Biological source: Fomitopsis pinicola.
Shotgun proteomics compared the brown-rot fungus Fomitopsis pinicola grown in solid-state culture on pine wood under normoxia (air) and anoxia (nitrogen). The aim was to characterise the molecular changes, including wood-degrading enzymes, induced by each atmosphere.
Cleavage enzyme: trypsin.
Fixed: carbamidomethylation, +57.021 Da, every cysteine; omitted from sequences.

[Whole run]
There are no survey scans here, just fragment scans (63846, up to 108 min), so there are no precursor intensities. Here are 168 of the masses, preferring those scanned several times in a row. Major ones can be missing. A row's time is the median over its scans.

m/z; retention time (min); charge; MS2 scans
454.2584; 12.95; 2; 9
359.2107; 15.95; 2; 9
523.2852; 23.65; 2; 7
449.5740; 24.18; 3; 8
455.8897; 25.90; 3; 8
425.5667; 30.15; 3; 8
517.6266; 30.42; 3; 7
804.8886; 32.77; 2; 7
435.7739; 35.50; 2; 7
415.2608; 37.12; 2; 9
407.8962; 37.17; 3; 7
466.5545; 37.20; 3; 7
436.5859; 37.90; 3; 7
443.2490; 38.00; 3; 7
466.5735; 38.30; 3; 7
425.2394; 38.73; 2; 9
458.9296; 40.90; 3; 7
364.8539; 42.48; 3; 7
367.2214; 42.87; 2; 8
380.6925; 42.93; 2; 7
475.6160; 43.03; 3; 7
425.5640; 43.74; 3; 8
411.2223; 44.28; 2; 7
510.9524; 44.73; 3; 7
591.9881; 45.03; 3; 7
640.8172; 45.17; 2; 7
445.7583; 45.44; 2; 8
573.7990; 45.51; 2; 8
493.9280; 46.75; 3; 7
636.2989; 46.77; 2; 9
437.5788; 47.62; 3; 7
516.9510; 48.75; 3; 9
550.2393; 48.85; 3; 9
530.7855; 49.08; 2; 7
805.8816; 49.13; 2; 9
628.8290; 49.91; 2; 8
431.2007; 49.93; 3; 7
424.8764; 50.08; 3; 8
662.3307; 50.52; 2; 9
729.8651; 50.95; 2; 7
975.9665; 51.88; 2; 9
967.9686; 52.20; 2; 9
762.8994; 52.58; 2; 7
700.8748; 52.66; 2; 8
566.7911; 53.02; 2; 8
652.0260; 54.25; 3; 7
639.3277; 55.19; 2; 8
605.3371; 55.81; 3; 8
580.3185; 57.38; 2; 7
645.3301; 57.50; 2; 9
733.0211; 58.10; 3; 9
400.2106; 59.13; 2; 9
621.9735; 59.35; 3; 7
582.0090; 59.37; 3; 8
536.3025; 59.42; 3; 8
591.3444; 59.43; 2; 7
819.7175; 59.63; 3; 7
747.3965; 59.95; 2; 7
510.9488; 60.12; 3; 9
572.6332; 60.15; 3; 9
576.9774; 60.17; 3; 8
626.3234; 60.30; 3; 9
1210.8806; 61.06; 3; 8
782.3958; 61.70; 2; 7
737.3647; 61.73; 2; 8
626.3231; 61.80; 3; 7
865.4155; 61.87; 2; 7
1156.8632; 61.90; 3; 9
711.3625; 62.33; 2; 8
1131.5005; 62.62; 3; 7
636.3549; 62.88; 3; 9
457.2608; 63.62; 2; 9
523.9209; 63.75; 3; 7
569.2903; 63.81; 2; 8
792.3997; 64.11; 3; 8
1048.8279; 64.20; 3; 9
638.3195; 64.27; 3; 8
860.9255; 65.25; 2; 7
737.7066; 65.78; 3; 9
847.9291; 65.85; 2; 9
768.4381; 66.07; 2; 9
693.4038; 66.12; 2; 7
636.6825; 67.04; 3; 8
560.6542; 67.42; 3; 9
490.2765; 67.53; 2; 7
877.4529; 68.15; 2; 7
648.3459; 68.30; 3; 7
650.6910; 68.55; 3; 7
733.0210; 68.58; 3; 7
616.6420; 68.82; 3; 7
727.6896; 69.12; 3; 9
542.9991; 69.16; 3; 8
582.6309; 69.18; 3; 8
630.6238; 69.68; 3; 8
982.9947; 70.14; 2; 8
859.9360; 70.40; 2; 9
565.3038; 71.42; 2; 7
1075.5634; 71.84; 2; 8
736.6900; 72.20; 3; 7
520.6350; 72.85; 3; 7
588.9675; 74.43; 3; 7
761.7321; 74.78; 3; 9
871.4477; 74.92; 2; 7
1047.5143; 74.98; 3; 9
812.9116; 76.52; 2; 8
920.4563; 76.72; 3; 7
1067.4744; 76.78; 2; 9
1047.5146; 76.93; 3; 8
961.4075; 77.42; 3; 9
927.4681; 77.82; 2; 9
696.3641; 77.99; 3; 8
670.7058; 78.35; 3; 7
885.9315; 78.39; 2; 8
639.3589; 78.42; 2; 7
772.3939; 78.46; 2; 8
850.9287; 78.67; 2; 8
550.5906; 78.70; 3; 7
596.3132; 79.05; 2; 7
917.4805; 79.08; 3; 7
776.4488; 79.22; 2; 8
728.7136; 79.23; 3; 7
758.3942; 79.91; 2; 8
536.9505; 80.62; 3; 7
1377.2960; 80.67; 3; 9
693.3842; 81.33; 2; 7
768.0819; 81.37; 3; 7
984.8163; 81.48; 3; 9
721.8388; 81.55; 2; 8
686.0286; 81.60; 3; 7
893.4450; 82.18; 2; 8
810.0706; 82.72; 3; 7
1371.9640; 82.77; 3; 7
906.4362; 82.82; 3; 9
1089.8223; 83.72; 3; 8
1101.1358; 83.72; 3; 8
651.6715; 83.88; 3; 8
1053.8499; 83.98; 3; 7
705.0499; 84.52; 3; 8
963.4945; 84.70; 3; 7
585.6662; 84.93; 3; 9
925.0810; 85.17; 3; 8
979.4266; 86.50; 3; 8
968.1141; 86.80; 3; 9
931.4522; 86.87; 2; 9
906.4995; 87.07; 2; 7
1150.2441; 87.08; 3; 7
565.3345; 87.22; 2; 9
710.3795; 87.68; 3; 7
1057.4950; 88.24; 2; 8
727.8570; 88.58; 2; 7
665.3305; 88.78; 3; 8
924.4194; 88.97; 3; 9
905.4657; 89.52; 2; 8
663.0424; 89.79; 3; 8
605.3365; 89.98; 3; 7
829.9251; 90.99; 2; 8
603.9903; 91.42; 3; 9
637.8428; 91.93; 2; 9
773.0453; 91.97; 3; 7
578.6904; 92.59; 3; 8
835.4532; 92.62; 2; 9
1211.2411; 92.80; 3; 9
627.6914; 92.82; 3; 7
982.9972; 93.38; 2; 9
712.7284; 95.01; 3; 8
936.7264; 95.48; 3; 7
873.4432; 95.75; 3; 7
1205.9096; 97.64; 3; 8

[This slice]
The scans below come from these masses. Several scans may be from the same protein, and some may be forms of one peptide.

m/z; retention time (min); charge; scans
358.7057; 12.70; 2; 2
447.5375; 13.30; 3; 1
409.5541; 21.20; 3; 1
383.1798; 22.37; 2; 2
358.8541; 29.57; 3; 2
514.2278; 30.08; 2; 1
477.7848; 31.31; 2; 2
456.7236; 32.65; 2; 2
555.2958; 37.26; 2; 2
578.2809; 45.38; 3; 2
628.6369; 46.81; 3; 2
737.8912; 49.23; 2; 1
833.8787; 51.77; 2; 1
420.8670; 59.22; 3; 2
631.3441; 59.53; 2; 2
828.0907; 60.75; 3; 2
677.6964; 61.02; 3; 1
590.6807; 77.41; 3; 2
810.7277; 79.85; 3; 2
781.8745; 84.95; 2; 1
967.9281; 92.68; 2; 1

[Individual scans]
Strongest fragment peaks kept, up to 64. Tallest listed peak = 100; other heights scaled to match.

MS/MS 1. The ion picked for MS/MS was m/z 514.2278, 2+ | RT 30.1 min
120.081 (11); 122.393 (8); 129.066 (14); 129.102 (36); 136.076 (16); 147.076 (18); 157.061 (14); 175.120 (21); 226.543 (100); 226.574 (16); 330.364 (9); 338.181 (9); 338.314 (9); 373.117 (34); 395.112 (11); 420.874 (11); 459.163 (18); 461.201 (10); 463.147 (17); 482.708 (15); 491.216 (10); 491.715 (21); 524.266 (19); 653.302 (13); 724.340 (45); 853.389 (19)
Matched peaks: 175.12 (y1 +R), 338.18 (y2 +Y), 524.27 (y3 +W), 653.30 (y4 +E), 724.34 (y5 +A), 853.39 (y6 +E), 157.06 (b2-H2O), 147.08 (a2), 136.08 (Y immonium)
Best hit: SSEAEWYR
ID confidence: high, 99%
Source protein: valine--tRNA ligase (FOMPIDRAFT_1153714, S8DM94, Fomitopsis schrenkii)

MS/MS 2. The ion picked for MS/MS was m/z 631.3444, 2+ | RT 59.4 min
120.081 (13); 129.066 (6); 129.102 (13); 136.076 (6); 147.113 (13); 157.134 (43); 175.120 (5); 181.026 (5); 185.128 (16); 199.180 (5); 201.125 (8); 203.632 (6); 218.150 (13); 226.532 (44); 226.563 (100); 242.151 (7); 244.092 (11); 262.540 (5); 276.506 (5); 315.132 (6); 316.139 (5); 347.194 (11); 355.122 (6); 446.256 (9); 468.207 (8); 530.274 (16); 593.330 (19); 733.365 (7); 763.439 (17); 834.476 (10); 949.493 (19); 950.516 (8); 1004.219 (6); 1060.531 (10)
Matched peaks: 147.11 (y1 +K), 218.15 (y2 +A), 347.19 (y3 +E), 446.26 (y4 +V), 593.33 (y5 +F), 763.44 (y7 +GL), 834.48 (y8 +A), 949.49 (y9 +D), 185.13 (b2 +AL), 129.10 (y1-H2O), 201.13 (y2-NH3), 1060.53 (y10-NH3), 530.27 (y10-H2O++), 157.13 (a2), 129.07 (int. AG), 242.15 (int. LQ), 244.09 (int. QD), 315.13 (int. QDA), 120.08 (F immonium)
Best hit: ALQDAGLFVEAK
ID confidence: high, 99%
Source protein: valine--tRNA ligase (FOMPIDRAFT_1153714, S8DM94, Fomitopsis schrenkii)

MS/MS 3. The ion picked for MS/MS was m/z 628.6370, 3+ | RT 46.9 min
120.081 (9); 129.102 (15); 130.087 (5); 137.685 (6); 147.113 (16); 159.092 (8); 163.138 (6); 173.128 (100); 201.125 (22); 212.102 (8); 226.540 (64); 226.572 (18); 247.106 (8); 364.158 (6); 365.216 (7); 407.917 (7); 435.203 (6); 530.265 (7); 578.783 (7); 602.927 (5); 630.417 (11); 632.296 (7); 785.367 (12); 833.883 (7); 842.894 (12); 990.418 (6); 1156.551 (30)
Matched peaks: 147.11 (y1 +K), 365.22 (y3 +FA), 530.27 (y9++), 1156.55 (y10 +P), 578.78 (y10++), 785.37 (y14++), 201.13 (b2 +SL), 833.88 (b16++), 129.10 (y1-H2O), 130.09 (y1-NH3), 173.13 (a2), 212.10 (int. GGP), 364.16 (int. PHE), 120.08 (F immonium)
Best hit: SLGGPMNAPHEEAVEFAK
ID confidence: fairly high, 90%
Source protein: RRM domain-containing protein (FOMPIDRAFT_91510, S8F9I7, Fomitopsis schrenkii)

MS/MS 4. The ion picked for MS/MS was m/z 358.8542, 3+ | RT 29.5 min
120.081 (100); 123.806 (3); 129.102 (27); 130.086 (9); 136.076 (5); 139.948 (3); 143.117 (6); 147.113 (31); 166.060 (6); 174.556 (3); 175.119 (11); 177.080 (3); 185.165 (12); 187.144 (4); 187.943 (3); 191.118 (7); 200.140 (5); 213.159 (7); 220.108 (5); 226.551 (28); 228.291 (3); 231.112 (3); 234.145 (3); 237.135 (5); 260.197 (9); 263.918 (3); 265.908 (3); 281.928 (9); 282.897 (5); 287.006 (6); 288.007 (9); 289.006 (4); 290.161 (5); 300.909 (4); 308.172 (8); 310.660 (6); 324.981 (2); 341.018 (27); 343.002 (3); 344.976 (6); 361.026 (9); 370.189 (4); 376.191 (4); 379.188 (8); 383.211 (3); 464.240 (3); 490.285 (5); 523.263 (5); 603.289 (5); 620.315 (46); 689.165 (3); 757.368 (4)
Matched peaks: 175.12 (y1 +R), 376.19 (y3 +NS), 523.26 (y4 +F), 620.32 (y5 +P), 310.66 (y5++), 757.37 (y6 +H), 379.19 (y6++), 464.24 (y8++ +AV), 603.29 (y5-NH3), 370.19 (y6-H2O++), 191.12 (a2), 237.14 (int. VH), 308.17 (int. AVH), 120.08 (F immonium)
Best hit: FAVHPFNSR
ID confidence: high, 99%
Source protein: valine--tRNA ligase (FOMPIDRAFT_1153714, S8DM94, Fomitopsis schrenkii)

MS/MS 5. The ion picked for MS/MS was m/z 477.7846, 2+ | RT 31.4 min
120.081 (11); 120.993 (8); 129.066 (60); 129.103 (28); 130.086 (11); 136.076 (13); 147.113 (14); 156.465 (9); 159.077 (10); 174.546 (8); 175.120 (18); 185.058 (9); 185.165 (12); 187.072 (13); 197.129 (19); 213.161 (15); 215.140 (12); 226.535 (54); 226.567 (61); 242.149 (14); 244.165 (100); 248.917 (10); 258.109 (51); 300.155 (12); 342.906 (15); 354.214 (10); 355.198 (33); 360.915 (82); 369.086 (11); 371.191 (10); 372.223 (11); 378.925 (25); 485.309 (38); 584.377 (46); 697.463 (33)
Matched peaks: 147.11 (y1 +K), 244.17 (y2 +P), 372.22 (y3 +Q), 485.31 (y4 +I), 584.38 (y5 +V), 697.46 (y6 +L), 129.07 (b2 +AG), 258.11 (b3 +E), 371.19 (b4 +L), 129.10 (y1-H2O), 130.09 (y1-NH3), 354.21 (y3-H2O), 355.20 (y3-NH3), 159.08 (int. GE-CO), 185.17 (int. LV-CO), 187.07 (int. GE), 213.16 (int. LV), 242.15 (int. IQ), 300.16 (int. GEL)
Best hit: AGELVIQPK
ID confidence: high, 99%
Source protein: valine--tRNA ligase (FOMPIDRAFT_1153714, S8DM94, Fomitopsis schrenkii)

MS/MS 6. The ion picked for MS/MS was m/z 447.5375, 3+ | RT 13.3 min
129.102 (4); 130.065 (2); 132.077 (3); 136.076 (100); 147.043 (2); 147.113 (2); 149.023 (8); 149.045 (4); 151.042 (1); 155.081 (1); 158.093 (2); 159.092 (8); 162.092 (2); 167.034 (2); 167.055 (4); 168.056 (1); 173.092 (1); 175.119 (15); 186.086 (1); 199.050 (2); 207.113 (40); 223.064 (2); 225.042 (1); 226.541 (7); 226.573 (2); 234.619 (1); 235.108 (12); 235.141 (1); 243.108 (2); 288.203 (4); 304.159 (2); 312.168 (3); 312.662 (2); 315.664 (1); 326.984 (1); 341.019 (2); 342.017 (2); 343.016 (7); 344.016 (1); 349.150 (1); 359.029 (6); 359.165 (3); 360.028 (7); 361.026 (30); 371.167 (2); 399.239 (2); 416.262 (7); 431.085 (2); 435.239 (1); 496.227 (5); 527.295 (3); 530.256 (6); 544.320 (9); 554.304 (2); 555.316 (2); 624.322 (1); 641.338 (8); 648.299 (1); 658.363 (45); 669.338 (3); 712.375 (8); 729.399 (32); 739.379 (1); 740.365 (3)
Matched peaks: 175.12 (y1 +R), 304.16 (y2 +E), 530.26 (y4 +PE), 359.17 (b3 +RSD), 496.23 (b4 +H), 158.09 (y1-NH3), 159.09 (W immonium)
Best hit: RSDHWEPEER
ID confidence: fairly high, 90%
Source protein: RRM domain-containing protein (FOMPIDRAFT_91510, S8F9I7, Fomitopsis schrenkii)
Likely interfering peptide: YANQQLR, 2+, precursor 446.74. Ions: 235.11 (b2), 288.20 (y2), 349.15 (b3), 416.26 (y3), 544.32 (y4), 658.36 (y5), 729.40 (y6)

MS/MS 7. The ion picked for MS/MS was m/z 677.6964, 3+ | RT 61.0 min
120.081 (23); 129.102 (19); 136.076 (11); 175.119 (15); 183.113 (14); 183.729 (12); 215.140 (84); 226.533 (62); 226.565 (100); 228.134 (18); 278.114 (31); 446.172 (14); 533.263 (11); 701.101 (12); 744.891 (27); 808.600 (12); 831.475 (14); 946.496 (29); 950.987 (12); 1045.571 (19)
Matched peaks: 175.12 (y1 +R), 831.48 (y7), 946.50 (y8 +D), 1045.57 (y9 +V), 744.89 (y13++), 228.13 (b2 +LN), 950.99 (y17-NH3++)
Best hit: LNTTLSNLEVDQKELTGR
ID confidence: fairly high, 90%
Source protein: valine--tRNA ligase (FOMPIDRAFT_1153714, S8DM94, Fomitopsis schrenkii)

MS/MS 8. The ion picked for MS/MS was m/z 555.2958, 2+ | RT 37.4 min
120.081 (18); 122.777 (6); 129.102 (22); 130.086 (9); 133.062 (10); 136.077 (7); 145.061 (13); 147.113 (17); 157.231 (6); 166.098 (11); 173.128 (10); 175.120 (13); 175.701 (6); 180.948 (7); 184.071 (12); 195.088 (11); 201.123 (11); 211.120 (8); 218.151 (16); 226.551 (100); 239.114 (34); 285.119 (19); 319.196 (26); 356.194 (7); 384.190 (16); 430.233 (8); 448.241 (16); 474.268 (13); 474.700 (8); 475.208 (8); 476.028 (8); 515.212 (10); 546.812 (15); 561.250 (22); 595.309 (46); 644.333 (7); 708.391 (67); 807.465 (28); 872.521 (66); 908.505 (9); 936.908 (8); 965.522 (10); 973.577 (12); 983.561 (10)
Matched peaks: 147.11 (y1 +K), 218.15 (y2 +A), 319.20 (y3 +T), 448.24 (y4 +E), 595.31 (y5 +F), 708.39 (y6 +I), 807.47 (y7 +V), 908.51 (y8 +T), 965.52 (y9 +G), 145.06 (b2 +GS), 129.10 (y1-H2O), 130.09 (y1-NH3), 201.12 (y2-NH3), 430.23 (y4-H2O), 474.27 (y9-H2O++), 184.07 (b3-H2O), 285.12 (b4-H2O), 384.19 (b5-H2O), 644.33 (b7-H2O), 120.08 (F immonium)
Best hit: GSGTVIFETAK
ID confidence: high, 99%
Source protein: RRM domain-containing protein (FOMPIDRAFT_91510, S8F9I7, Fomitopsis schrenkii)

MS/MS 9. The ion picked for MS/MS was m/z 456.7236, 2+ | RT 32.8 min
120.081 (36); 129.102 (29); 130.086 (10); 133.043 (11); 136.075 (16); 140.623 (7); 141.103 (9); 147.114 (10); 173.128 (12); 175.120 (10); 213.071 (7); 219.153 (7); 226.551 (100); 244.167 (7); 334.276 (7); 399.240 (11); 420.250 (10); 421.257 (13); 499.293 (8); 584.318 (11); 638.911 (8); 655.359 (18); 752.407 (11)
Matched peaks: 175.12 (y1 +R), 421.26 (y3 +FV), 584.32 (y4 +Y), 655.36 (y5 +A), 752.41 (y6 +P), 133.04 (a1), 120.08 (F immonium), 136.08 (Y immonium)
Best hit: CPAYFVR
ID confidence: high, 99%
Source protein: valine--tRNA ligase (FOMPIDRAFT_1153714, S8DM94, Fomitopsis schrenkii)

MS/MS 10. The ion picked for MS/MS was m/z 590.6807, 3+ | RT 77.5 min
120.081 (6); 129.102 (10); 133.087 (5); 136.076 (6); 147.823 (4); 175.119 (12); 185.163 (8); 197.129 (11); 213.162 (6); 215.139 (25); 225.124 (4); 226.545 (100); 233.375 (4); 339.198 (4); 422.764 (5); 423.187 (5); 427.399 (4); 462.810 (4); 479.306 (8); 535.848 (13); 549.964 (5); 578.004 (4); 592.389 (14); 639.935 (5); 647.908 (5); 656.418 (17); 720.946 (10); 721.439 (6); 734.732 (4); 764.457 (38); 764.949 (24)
Matched peaks: 175.12 (y1 +R), 422.76 (y7++), 479.31 (y8++ +L), 535.85 (y9++ +L), 592.39 (y10++ +L), 656.42 (y11++ +Q), 720.95 (y12++ +E), 764.46 (y13++ +S), 647.91 (y11-NH3++), 225.12 (b2-H2O), 215.14 (a2), 197.13 (int. PV), 120.08 (F immonium)
Best hit: ELSEQLLLGRPVFIR
ID confidence: high, 99%
Source protein: RRM domain-containing protein (FOMPIDRAFT_91510, S8F9I7, Fomitopsis schrenkii)

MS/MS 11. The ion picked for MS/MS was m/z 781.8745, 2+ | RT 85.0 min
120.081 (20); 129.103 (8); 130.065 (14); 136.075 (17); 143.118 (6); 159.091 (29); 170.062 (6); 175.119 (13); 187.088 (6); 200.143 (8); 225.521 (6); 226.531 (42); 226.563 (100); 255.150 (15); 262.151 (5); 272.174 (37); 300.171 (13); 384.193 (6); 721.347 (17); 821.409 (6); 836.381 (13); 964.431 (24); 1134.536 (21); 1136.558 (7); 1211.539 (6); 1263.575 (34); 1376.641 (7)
Matched peaks: 175.12 (y1 +R), 262.15 (y2 +S), 721.35 (y5 +WCI), 836.38 (y6 +D), 964.43 (y7 +Q), 1134.54 (y9 +GI), 1263.58 (y10 +E), 300.17 (b2 +WL), 272.17 (a2), 159.09 (W immonium)
Best hit: WLEGIQDWCISR
ID confidence: high, 99%
Source protein: valine--tRNA ligase (FOMPIDRAFT_1153714, S8DM94, Fomitopsis schrenkii)

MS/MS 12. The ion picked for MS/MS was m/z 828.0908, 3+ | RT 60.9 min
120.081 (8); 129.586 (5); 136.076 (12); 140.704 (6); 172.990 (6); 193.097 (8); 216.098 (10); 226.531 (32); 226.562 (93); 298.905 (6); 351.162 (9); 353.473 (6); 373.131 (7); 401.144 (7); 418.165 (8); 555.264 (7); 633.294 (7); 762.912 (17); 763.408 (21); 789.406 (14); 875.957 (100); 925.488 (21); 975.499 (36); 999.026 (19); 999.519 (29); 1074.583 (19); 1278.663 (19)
Matched peaks: 762.91 (y14++), 925.49 (y17++ +VPE), 999.03 (y18++ +F), 633.29 (b5), 875.96 (b16++), 120.08 (F immonium), 763.41 (y14++ isotope), 999.52 (y18++ isotope)
Best hit: LDEQFVPEPVARPTGNESLVER
ID confidence: low, 60%
Next best: other [low, 40%]
Source protein: valine--tRNA ligase (FOMPIDRAFT_1153714, S8DM94, Fomitopsis schrenkii), if the peptide is right

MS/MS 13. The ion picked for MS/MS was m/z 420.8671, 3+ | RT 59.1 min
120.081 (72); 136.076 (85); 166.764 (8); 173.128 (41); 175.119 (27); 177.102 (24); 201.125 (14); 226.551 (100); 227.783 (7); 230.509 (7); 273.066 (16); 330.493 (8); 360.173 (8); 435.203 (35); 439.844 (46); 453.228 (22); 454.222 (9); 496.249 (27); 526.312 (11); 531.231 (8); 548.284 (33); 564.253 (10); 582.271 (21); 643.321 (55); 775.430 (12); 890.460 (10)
Matched peaks: 175.12 (y1 +R), 453.23 (y3 +FM), 582.27 (y4 +E), 435.20 (b3 +YRD), 548.28 (b4 +L), 120.08 (F immonium), 136.08 (Y immonium)
Best hit: YRDLMEFMR
ID confidence: high, 99%
Source protein: RRM domain-containing protein (FOMPIDRAFT_91510, S8F9I7, Fomitopsis schrenkii)

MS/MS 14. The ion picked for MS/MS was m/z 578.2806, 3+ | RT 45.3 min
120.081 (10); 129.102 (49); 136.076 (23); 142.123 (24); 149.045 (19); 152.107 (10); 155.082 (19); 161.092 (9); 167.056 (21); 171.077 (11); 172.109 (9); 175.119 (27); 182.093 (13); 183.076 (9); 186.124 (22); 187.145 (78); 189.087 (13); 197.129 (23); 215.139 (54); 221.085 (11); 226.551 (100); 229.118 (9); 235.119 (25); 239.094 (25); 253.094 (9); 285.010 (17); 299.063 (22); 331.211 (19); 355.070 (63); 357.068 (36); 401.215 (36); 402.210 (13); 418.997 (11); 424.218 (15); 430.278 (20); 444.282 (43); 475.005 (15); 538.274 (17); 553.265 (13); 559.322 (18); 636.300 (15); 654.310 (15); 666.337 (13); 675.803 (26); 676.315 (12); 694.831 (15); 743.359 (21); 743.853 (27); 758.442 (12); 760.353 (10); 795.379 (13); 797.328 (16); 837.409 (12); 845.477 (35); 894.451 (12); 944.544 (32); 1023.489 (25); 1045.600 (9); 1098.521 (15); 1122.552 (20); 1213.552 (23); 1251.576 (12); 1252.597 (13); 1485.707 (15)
Matched peaks: 175.12 (y1 +R), 331.21 (y3 +GV), 430.28 (y4 +V), 559.32 (y5 +E), 837.41 (y7 +DY), 1098.52 (y9 +FN), 1213.55 (y10 +D), 675.80 (y11++ +H), 215.14 (b2 +IT), 197.13 (b2-H2O), 187.15 (a2), 120.08 (F immonium), 136.08 (Y immonium)
Best hit: ITPAHDFNDYEVGVR
ID confidence: high, 99%
Source protein: valine--tRNA ligase (FOMPIDRAFT_1153714, S8DM94, Fomitopsis schrenkii)

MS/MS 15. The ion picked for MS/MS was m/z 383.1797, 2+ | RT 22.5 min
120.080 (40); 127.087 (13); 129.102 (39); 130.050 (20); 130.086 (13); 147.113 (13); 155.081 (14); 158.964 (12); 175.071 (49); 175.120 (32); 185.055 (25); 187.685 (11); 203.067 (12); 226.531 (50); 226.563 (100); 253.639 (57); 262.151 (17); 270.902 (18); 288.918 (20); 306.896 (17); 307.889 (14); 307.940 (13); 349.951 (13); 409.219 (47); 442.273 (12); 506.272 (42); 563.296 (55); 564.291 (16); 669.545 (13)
Matched peaks: 175.12 (y1 +R), 262.15 (y2 +S), 409.22 (y3 +F), 506.27 (y4 +P), 253.64 (y4++), 563.30 (y5 +G), 203.07 (b2 +DS), 185.06 (b2-H2O), 175.07 (a2), 127.09 (int. GP-CO), 155.08 (int. GP), 120.08 (F immonium)
Best hit: DSGPFSR
ID confidence: high, 98%
Source protein: RRM domain-containing protein (FOMPIDRAFT_91510, S8F9I7, Fomitopsis schrenkii)

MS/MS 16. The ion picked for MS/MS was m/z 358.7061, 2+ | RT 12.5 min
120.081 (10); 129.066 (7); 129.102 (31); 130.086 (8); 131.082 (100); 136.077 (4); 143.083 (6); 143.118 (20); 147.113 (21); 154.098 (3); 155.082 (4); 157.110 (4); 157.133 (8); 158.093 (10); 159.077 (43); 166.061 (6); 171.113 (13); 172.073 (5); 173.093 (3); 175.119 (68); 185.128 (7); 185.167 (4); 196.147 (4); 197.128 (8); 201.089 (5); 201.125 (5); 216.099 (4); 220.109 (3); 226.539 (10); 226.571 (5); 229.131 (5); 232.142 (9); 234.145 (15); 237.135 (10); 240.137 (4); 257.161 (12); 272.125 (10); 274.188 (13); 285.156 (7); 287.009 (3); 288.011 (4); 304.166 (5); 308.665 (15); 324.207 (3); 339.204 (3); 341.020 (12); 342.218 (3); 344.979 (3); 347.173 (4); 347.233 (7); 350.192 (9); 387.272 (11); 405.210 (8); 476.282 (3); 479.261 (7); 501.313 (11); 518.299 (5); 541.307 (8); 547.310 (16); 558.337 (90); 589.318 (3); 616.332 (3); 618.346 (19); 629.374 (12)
Matched peaks: 175.12 (y1 +R), 274.19 (y2 +V), 387.27 (y3 +I), 501.31 (y4 +N), 558.34 (y5 +G), 629.37 (y6 +A), 159.08 (b2 +SA), 216.10 (b3 +G), 157.11 (y1-H2O), 158.09 (y1-NH3), 257.16 (y2-NH3), 541.31 (y5-NH3), 131.08 (a2), 350.19 (p-NH3++), 129.07 (int. AG), 172.07 (int. GN), 285.16 (int. GNI)
Best hit: SAGNIVR
ID confidence: high, 99%
Source protein: RRM domain-containing protein (FOMPIDRAFT_91510, S8F9I7, Fomitopsis schrenkii)

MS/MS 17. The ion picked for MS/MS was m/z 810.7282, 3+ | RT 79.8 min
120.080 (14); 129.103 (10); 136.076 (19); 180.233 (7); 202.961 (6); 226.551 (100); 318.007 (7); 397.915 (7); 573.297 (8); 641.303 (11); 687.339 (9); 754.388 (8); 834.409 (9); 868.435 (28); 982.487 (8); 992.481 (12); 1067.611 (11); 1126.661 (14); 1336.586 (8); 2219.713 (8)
Matched peaks: 573.30 (y6), 687.34 (y7 +N), 834.41 (y8 +F), 992.48 (y10 +GT), 1336.59 (y13 +NDD), 641.30 (b5), 754.39 (b6 +I), 868.44 (b7 +N), 129.10 (y1-H2O), 120.08 (F immonium)
Best hit: HNLEFINILNDDGTFNSNAGPK
ID confidence: fairly high, 90%
Source protein: valine--tRNA ligase (FOMPIDRAFT_1153714, S8DM94, Fomitopsis schrenkii)

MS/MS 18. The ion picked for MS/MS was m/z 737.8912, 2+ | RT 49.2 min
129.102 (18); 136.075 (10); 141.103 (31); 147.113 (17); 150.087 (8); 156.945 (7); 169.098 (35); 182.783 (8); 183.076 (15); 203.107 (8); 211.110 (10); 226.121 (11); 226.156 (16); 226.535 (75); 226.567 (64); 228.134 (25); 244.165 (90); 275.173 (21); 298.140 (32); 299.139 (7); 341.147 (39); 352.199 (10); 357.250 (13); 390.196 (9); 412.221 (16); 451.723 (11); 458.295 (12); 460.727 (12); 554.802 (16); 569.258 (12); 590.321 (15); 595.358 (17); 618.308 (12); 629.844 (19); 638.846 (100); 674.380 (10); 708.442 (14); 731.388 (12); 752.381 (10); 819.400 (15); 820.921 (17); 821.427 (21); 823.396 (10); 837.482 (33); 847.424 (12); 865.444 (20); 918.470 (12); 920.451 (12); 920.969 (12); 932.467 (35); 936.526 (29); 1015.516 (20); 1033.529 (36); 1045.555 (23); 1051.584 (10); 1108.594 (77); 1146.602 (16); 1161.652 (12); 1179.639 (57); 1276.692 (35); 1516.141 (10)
Against scan 7, the neutral mass is about 556.30 Da lighter. Shared peaks include scan 7's b2. Shifted by that mass: scan 7's y7 to 275.17 (y2 here), y8 to 390.20 (y3 here).
Matched peaks: 147.11 (y1 +K), 275.17 (y2 +Q), 390.20 (y3 +D), 618.31 (y5 +EV), 731.39 (y6 +L), 932.47 (y8 +SN), 1045.56 (y9 +L), 1146.60 (y10 +T), 228.13 (b2 +LN), 129.10 (y1-H2O), 211.11 (b2-NH3), 412.22 (b4-H2O)
Best hit: LNTTLSNLEVDQK
ID confidence: fairly high, 90%
Source protein: valine--tRNA ligase (FOMPIDRAFT_1153714, S8DM94, Fomitopsis schrenkii)

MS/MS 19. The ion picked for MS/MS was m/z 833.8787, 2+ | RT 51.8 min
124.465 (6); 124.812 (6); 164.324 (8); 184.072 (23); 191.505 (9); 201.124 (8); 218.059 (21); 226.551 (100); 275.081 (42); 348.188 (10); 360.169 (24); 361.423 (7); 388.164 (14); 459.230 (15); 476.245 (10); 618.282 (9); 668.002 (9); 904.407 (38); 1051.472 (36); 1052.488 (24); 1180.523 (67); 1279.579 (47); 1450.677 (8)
Matched peaks: 618.28 (y5), 904.41 (y8 +ASQ), 1051.47 (y9 +F), 1180.52 (y10 +E), 1279.58 (y11 +V), 218.06 (b2 +GC), 275.08 (b3 +G), 388.16 (b4 +I), 360.17 (a4)
Best hit: GCGIVEFASQEDAQR
ID confidence: high, 99%
Source protein: RRM domain-containing protein (FOMPIDRAFT_91510, S8F9I7, Fomitopsis schrenkii)

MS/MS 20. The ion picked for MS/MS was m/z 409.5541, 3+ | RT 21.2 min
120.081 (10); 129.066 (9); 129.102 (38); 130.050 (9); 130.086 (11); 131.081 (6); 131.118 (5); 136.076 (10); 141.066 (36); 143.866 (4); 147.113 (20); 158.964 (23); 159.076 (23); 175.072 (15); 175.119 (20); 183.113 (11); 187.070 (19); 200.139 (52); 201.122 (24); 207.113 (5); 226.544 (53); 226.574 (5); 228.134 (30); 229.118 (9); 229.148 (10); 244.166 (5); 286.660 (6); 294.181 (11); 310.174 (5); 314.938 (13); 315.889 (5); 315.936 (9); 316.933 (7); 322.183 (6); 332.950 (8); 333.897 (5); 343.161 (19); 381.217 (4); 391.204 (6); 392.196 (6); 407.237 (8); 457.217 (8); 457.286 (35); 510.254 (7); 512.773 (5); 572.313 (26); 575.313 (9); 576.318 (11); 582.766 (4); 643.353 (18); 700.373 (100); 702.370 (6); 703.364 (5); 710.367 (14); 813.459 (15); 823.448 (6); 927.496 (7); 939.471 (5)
Matched peaks: 147.11 (y1 +K), 244.17 (y2 +P), 457.29 (y4 +GR), 229.15 (y4++), 572.31 (y5 +D), 286.66 (y5++), 643.35 (y6 +A), 322.18 (y6++), 700.37 (y7 +G), 813.46 (y8 +I), 407.24 (y8++), 927.50 (y9 +N), 187.07 (b2 +AD), 129.10 (y1-H2O), 130.09 (y1-NH3), 510.25 (b5-NH3), 159.08 (a2), 343.16 (int. DIN)
Best hit: ADINIGADGRPK
ID confidence: high, 99%
Source protein: RRM domain-containing protein (FOMPIDRAFT_91510, S8F9I7, Fomitopsis schrenkii)

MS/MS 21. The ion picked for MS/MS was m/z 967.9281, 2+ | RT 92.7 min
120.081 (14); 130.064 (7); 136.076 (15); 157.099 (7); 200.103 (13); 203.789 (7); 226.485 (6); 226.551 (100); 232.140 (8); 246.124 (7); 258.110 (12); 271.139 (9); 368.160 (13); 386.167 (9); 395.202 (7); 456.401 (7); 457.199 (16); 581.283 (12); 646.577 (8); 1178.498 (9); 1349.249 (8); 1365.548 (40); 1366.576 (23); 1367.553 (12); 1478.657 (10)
Matched peaks: 232.14 (y2 +GR), 395.20 (y3 +Y), 581.28 (y4 +W), 1365.55 (y11), 1478.66 (y12 +I), 258.11 (b3 +DAA), 386.17 (b4 +Q), 457.20 (b5 +A), 368.16 (b4-H2O), 200.10 (int. AQ), 271.14 (int. AAQ), 120.08 (F immonium), 136.08 (Y immonium)
Best hit: DAAQAIGMYNGFDWYGR
ID confidence: fairly high, 90%
Source protein: RRM domain-containing protein (FOMPIDRAFT_91510, S8F9I7, Fomitopsis schrenkii)

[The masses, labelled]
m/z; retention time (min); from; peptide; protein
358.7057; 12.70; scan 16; SAGNIVR; RRM domain-containing protein (S8F9I7)
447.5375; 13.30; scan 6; RSDHWEPEER; RRM domain-containing protein (S8F9I7)
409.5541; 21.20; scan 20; ADINIGADGRPK; RRM domain-containing protein (S8F9I7)
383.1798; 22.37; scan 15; DSGPFSR; RRM domain-containing protein (S8F9I7)
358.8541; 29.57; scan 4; FAVHPFNSR; valine--tRNA ligase (S8DM94)
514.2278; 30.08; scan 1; SSEAEWYR; valine--tRNA ligase (S8DM94)
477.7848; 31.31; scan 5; AGELVIQPK; valine--tRNA ligase (S8DM94)
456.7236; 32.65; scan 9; CPAYFVR; valine--tRNA ligase (S8DM94)
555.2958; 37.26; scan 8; GSGTVIFETAK; RRM domain-containing protein (S8F9I7)
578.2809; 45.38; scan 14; ITPAHDFNDYEVGVR; valine--tRNA ligase (S8DM94)
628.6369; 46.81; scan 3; SLGGPMNAPHEEAVEFAK; RRM domain-containing protein (S8F9I7)
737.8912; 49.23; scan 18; LNTTLSNLEVDQK; valine--tRNA ligase (S8DM94)
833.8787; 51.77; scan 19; GCGIVEFASQEDAQR; RRM domain-containing protein (S8F9I7)
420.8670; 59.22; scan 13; YRDLMEFMR; RRM domain-containing protein (S8F9I7)
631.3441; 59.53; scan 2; ALQDAGLFVEAK; valine--tRNA ligase (S8DM94)
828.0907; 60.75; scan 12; LDEQFVPEPVARPTGNESLVER (uncertain); valine--tRNA ligase (S8DM94), if the peptide is right
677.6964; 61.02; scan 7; LNTTLSNLEVDQKELTGR; valine--tRNA ligase (S8DM94)
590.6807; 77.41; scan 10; ELSEQLLLGRPVFIR; RRM domain-containing protein (S8F9I7)
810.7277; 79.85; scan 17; HNLEFINILNDDGTFNSNAGPK; valine--tRNA ligase (S8DM94)
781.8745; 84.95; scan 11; WLEGIQDWCISR; valine--tRNA ligase (S8DM94)
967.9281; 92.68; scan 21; DAAQAIGMYNGFDWYGR; RRM domain-containing protein (S8F9I7)

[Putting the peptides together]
- Scans 1, 2, 4, 5, 7, 9, 11, 14, 17 and 18: 10 peptides of valine--tRNA ligase (FOMPIDRAFT_1153714, S8DM94, Fomitopsis schrenkii). These scans cover residues 184-201, 266-274, 296-332, 348-359, 400-428 and 436-442 of its 964 residues. Scan 12 may belong here too.
- Scans 3, 6, 8, 10, 13, 15, 16, 19, 20 and 21: 10 peptides of RRM domain-containing protein (FOMPIDRAFT_91510, S8F9I7, Fomitopsis schrenkii). These scans cover residues 64-73, 95-119, 138-146, 166-180, 184-198 and 270-316 of its 507 residues.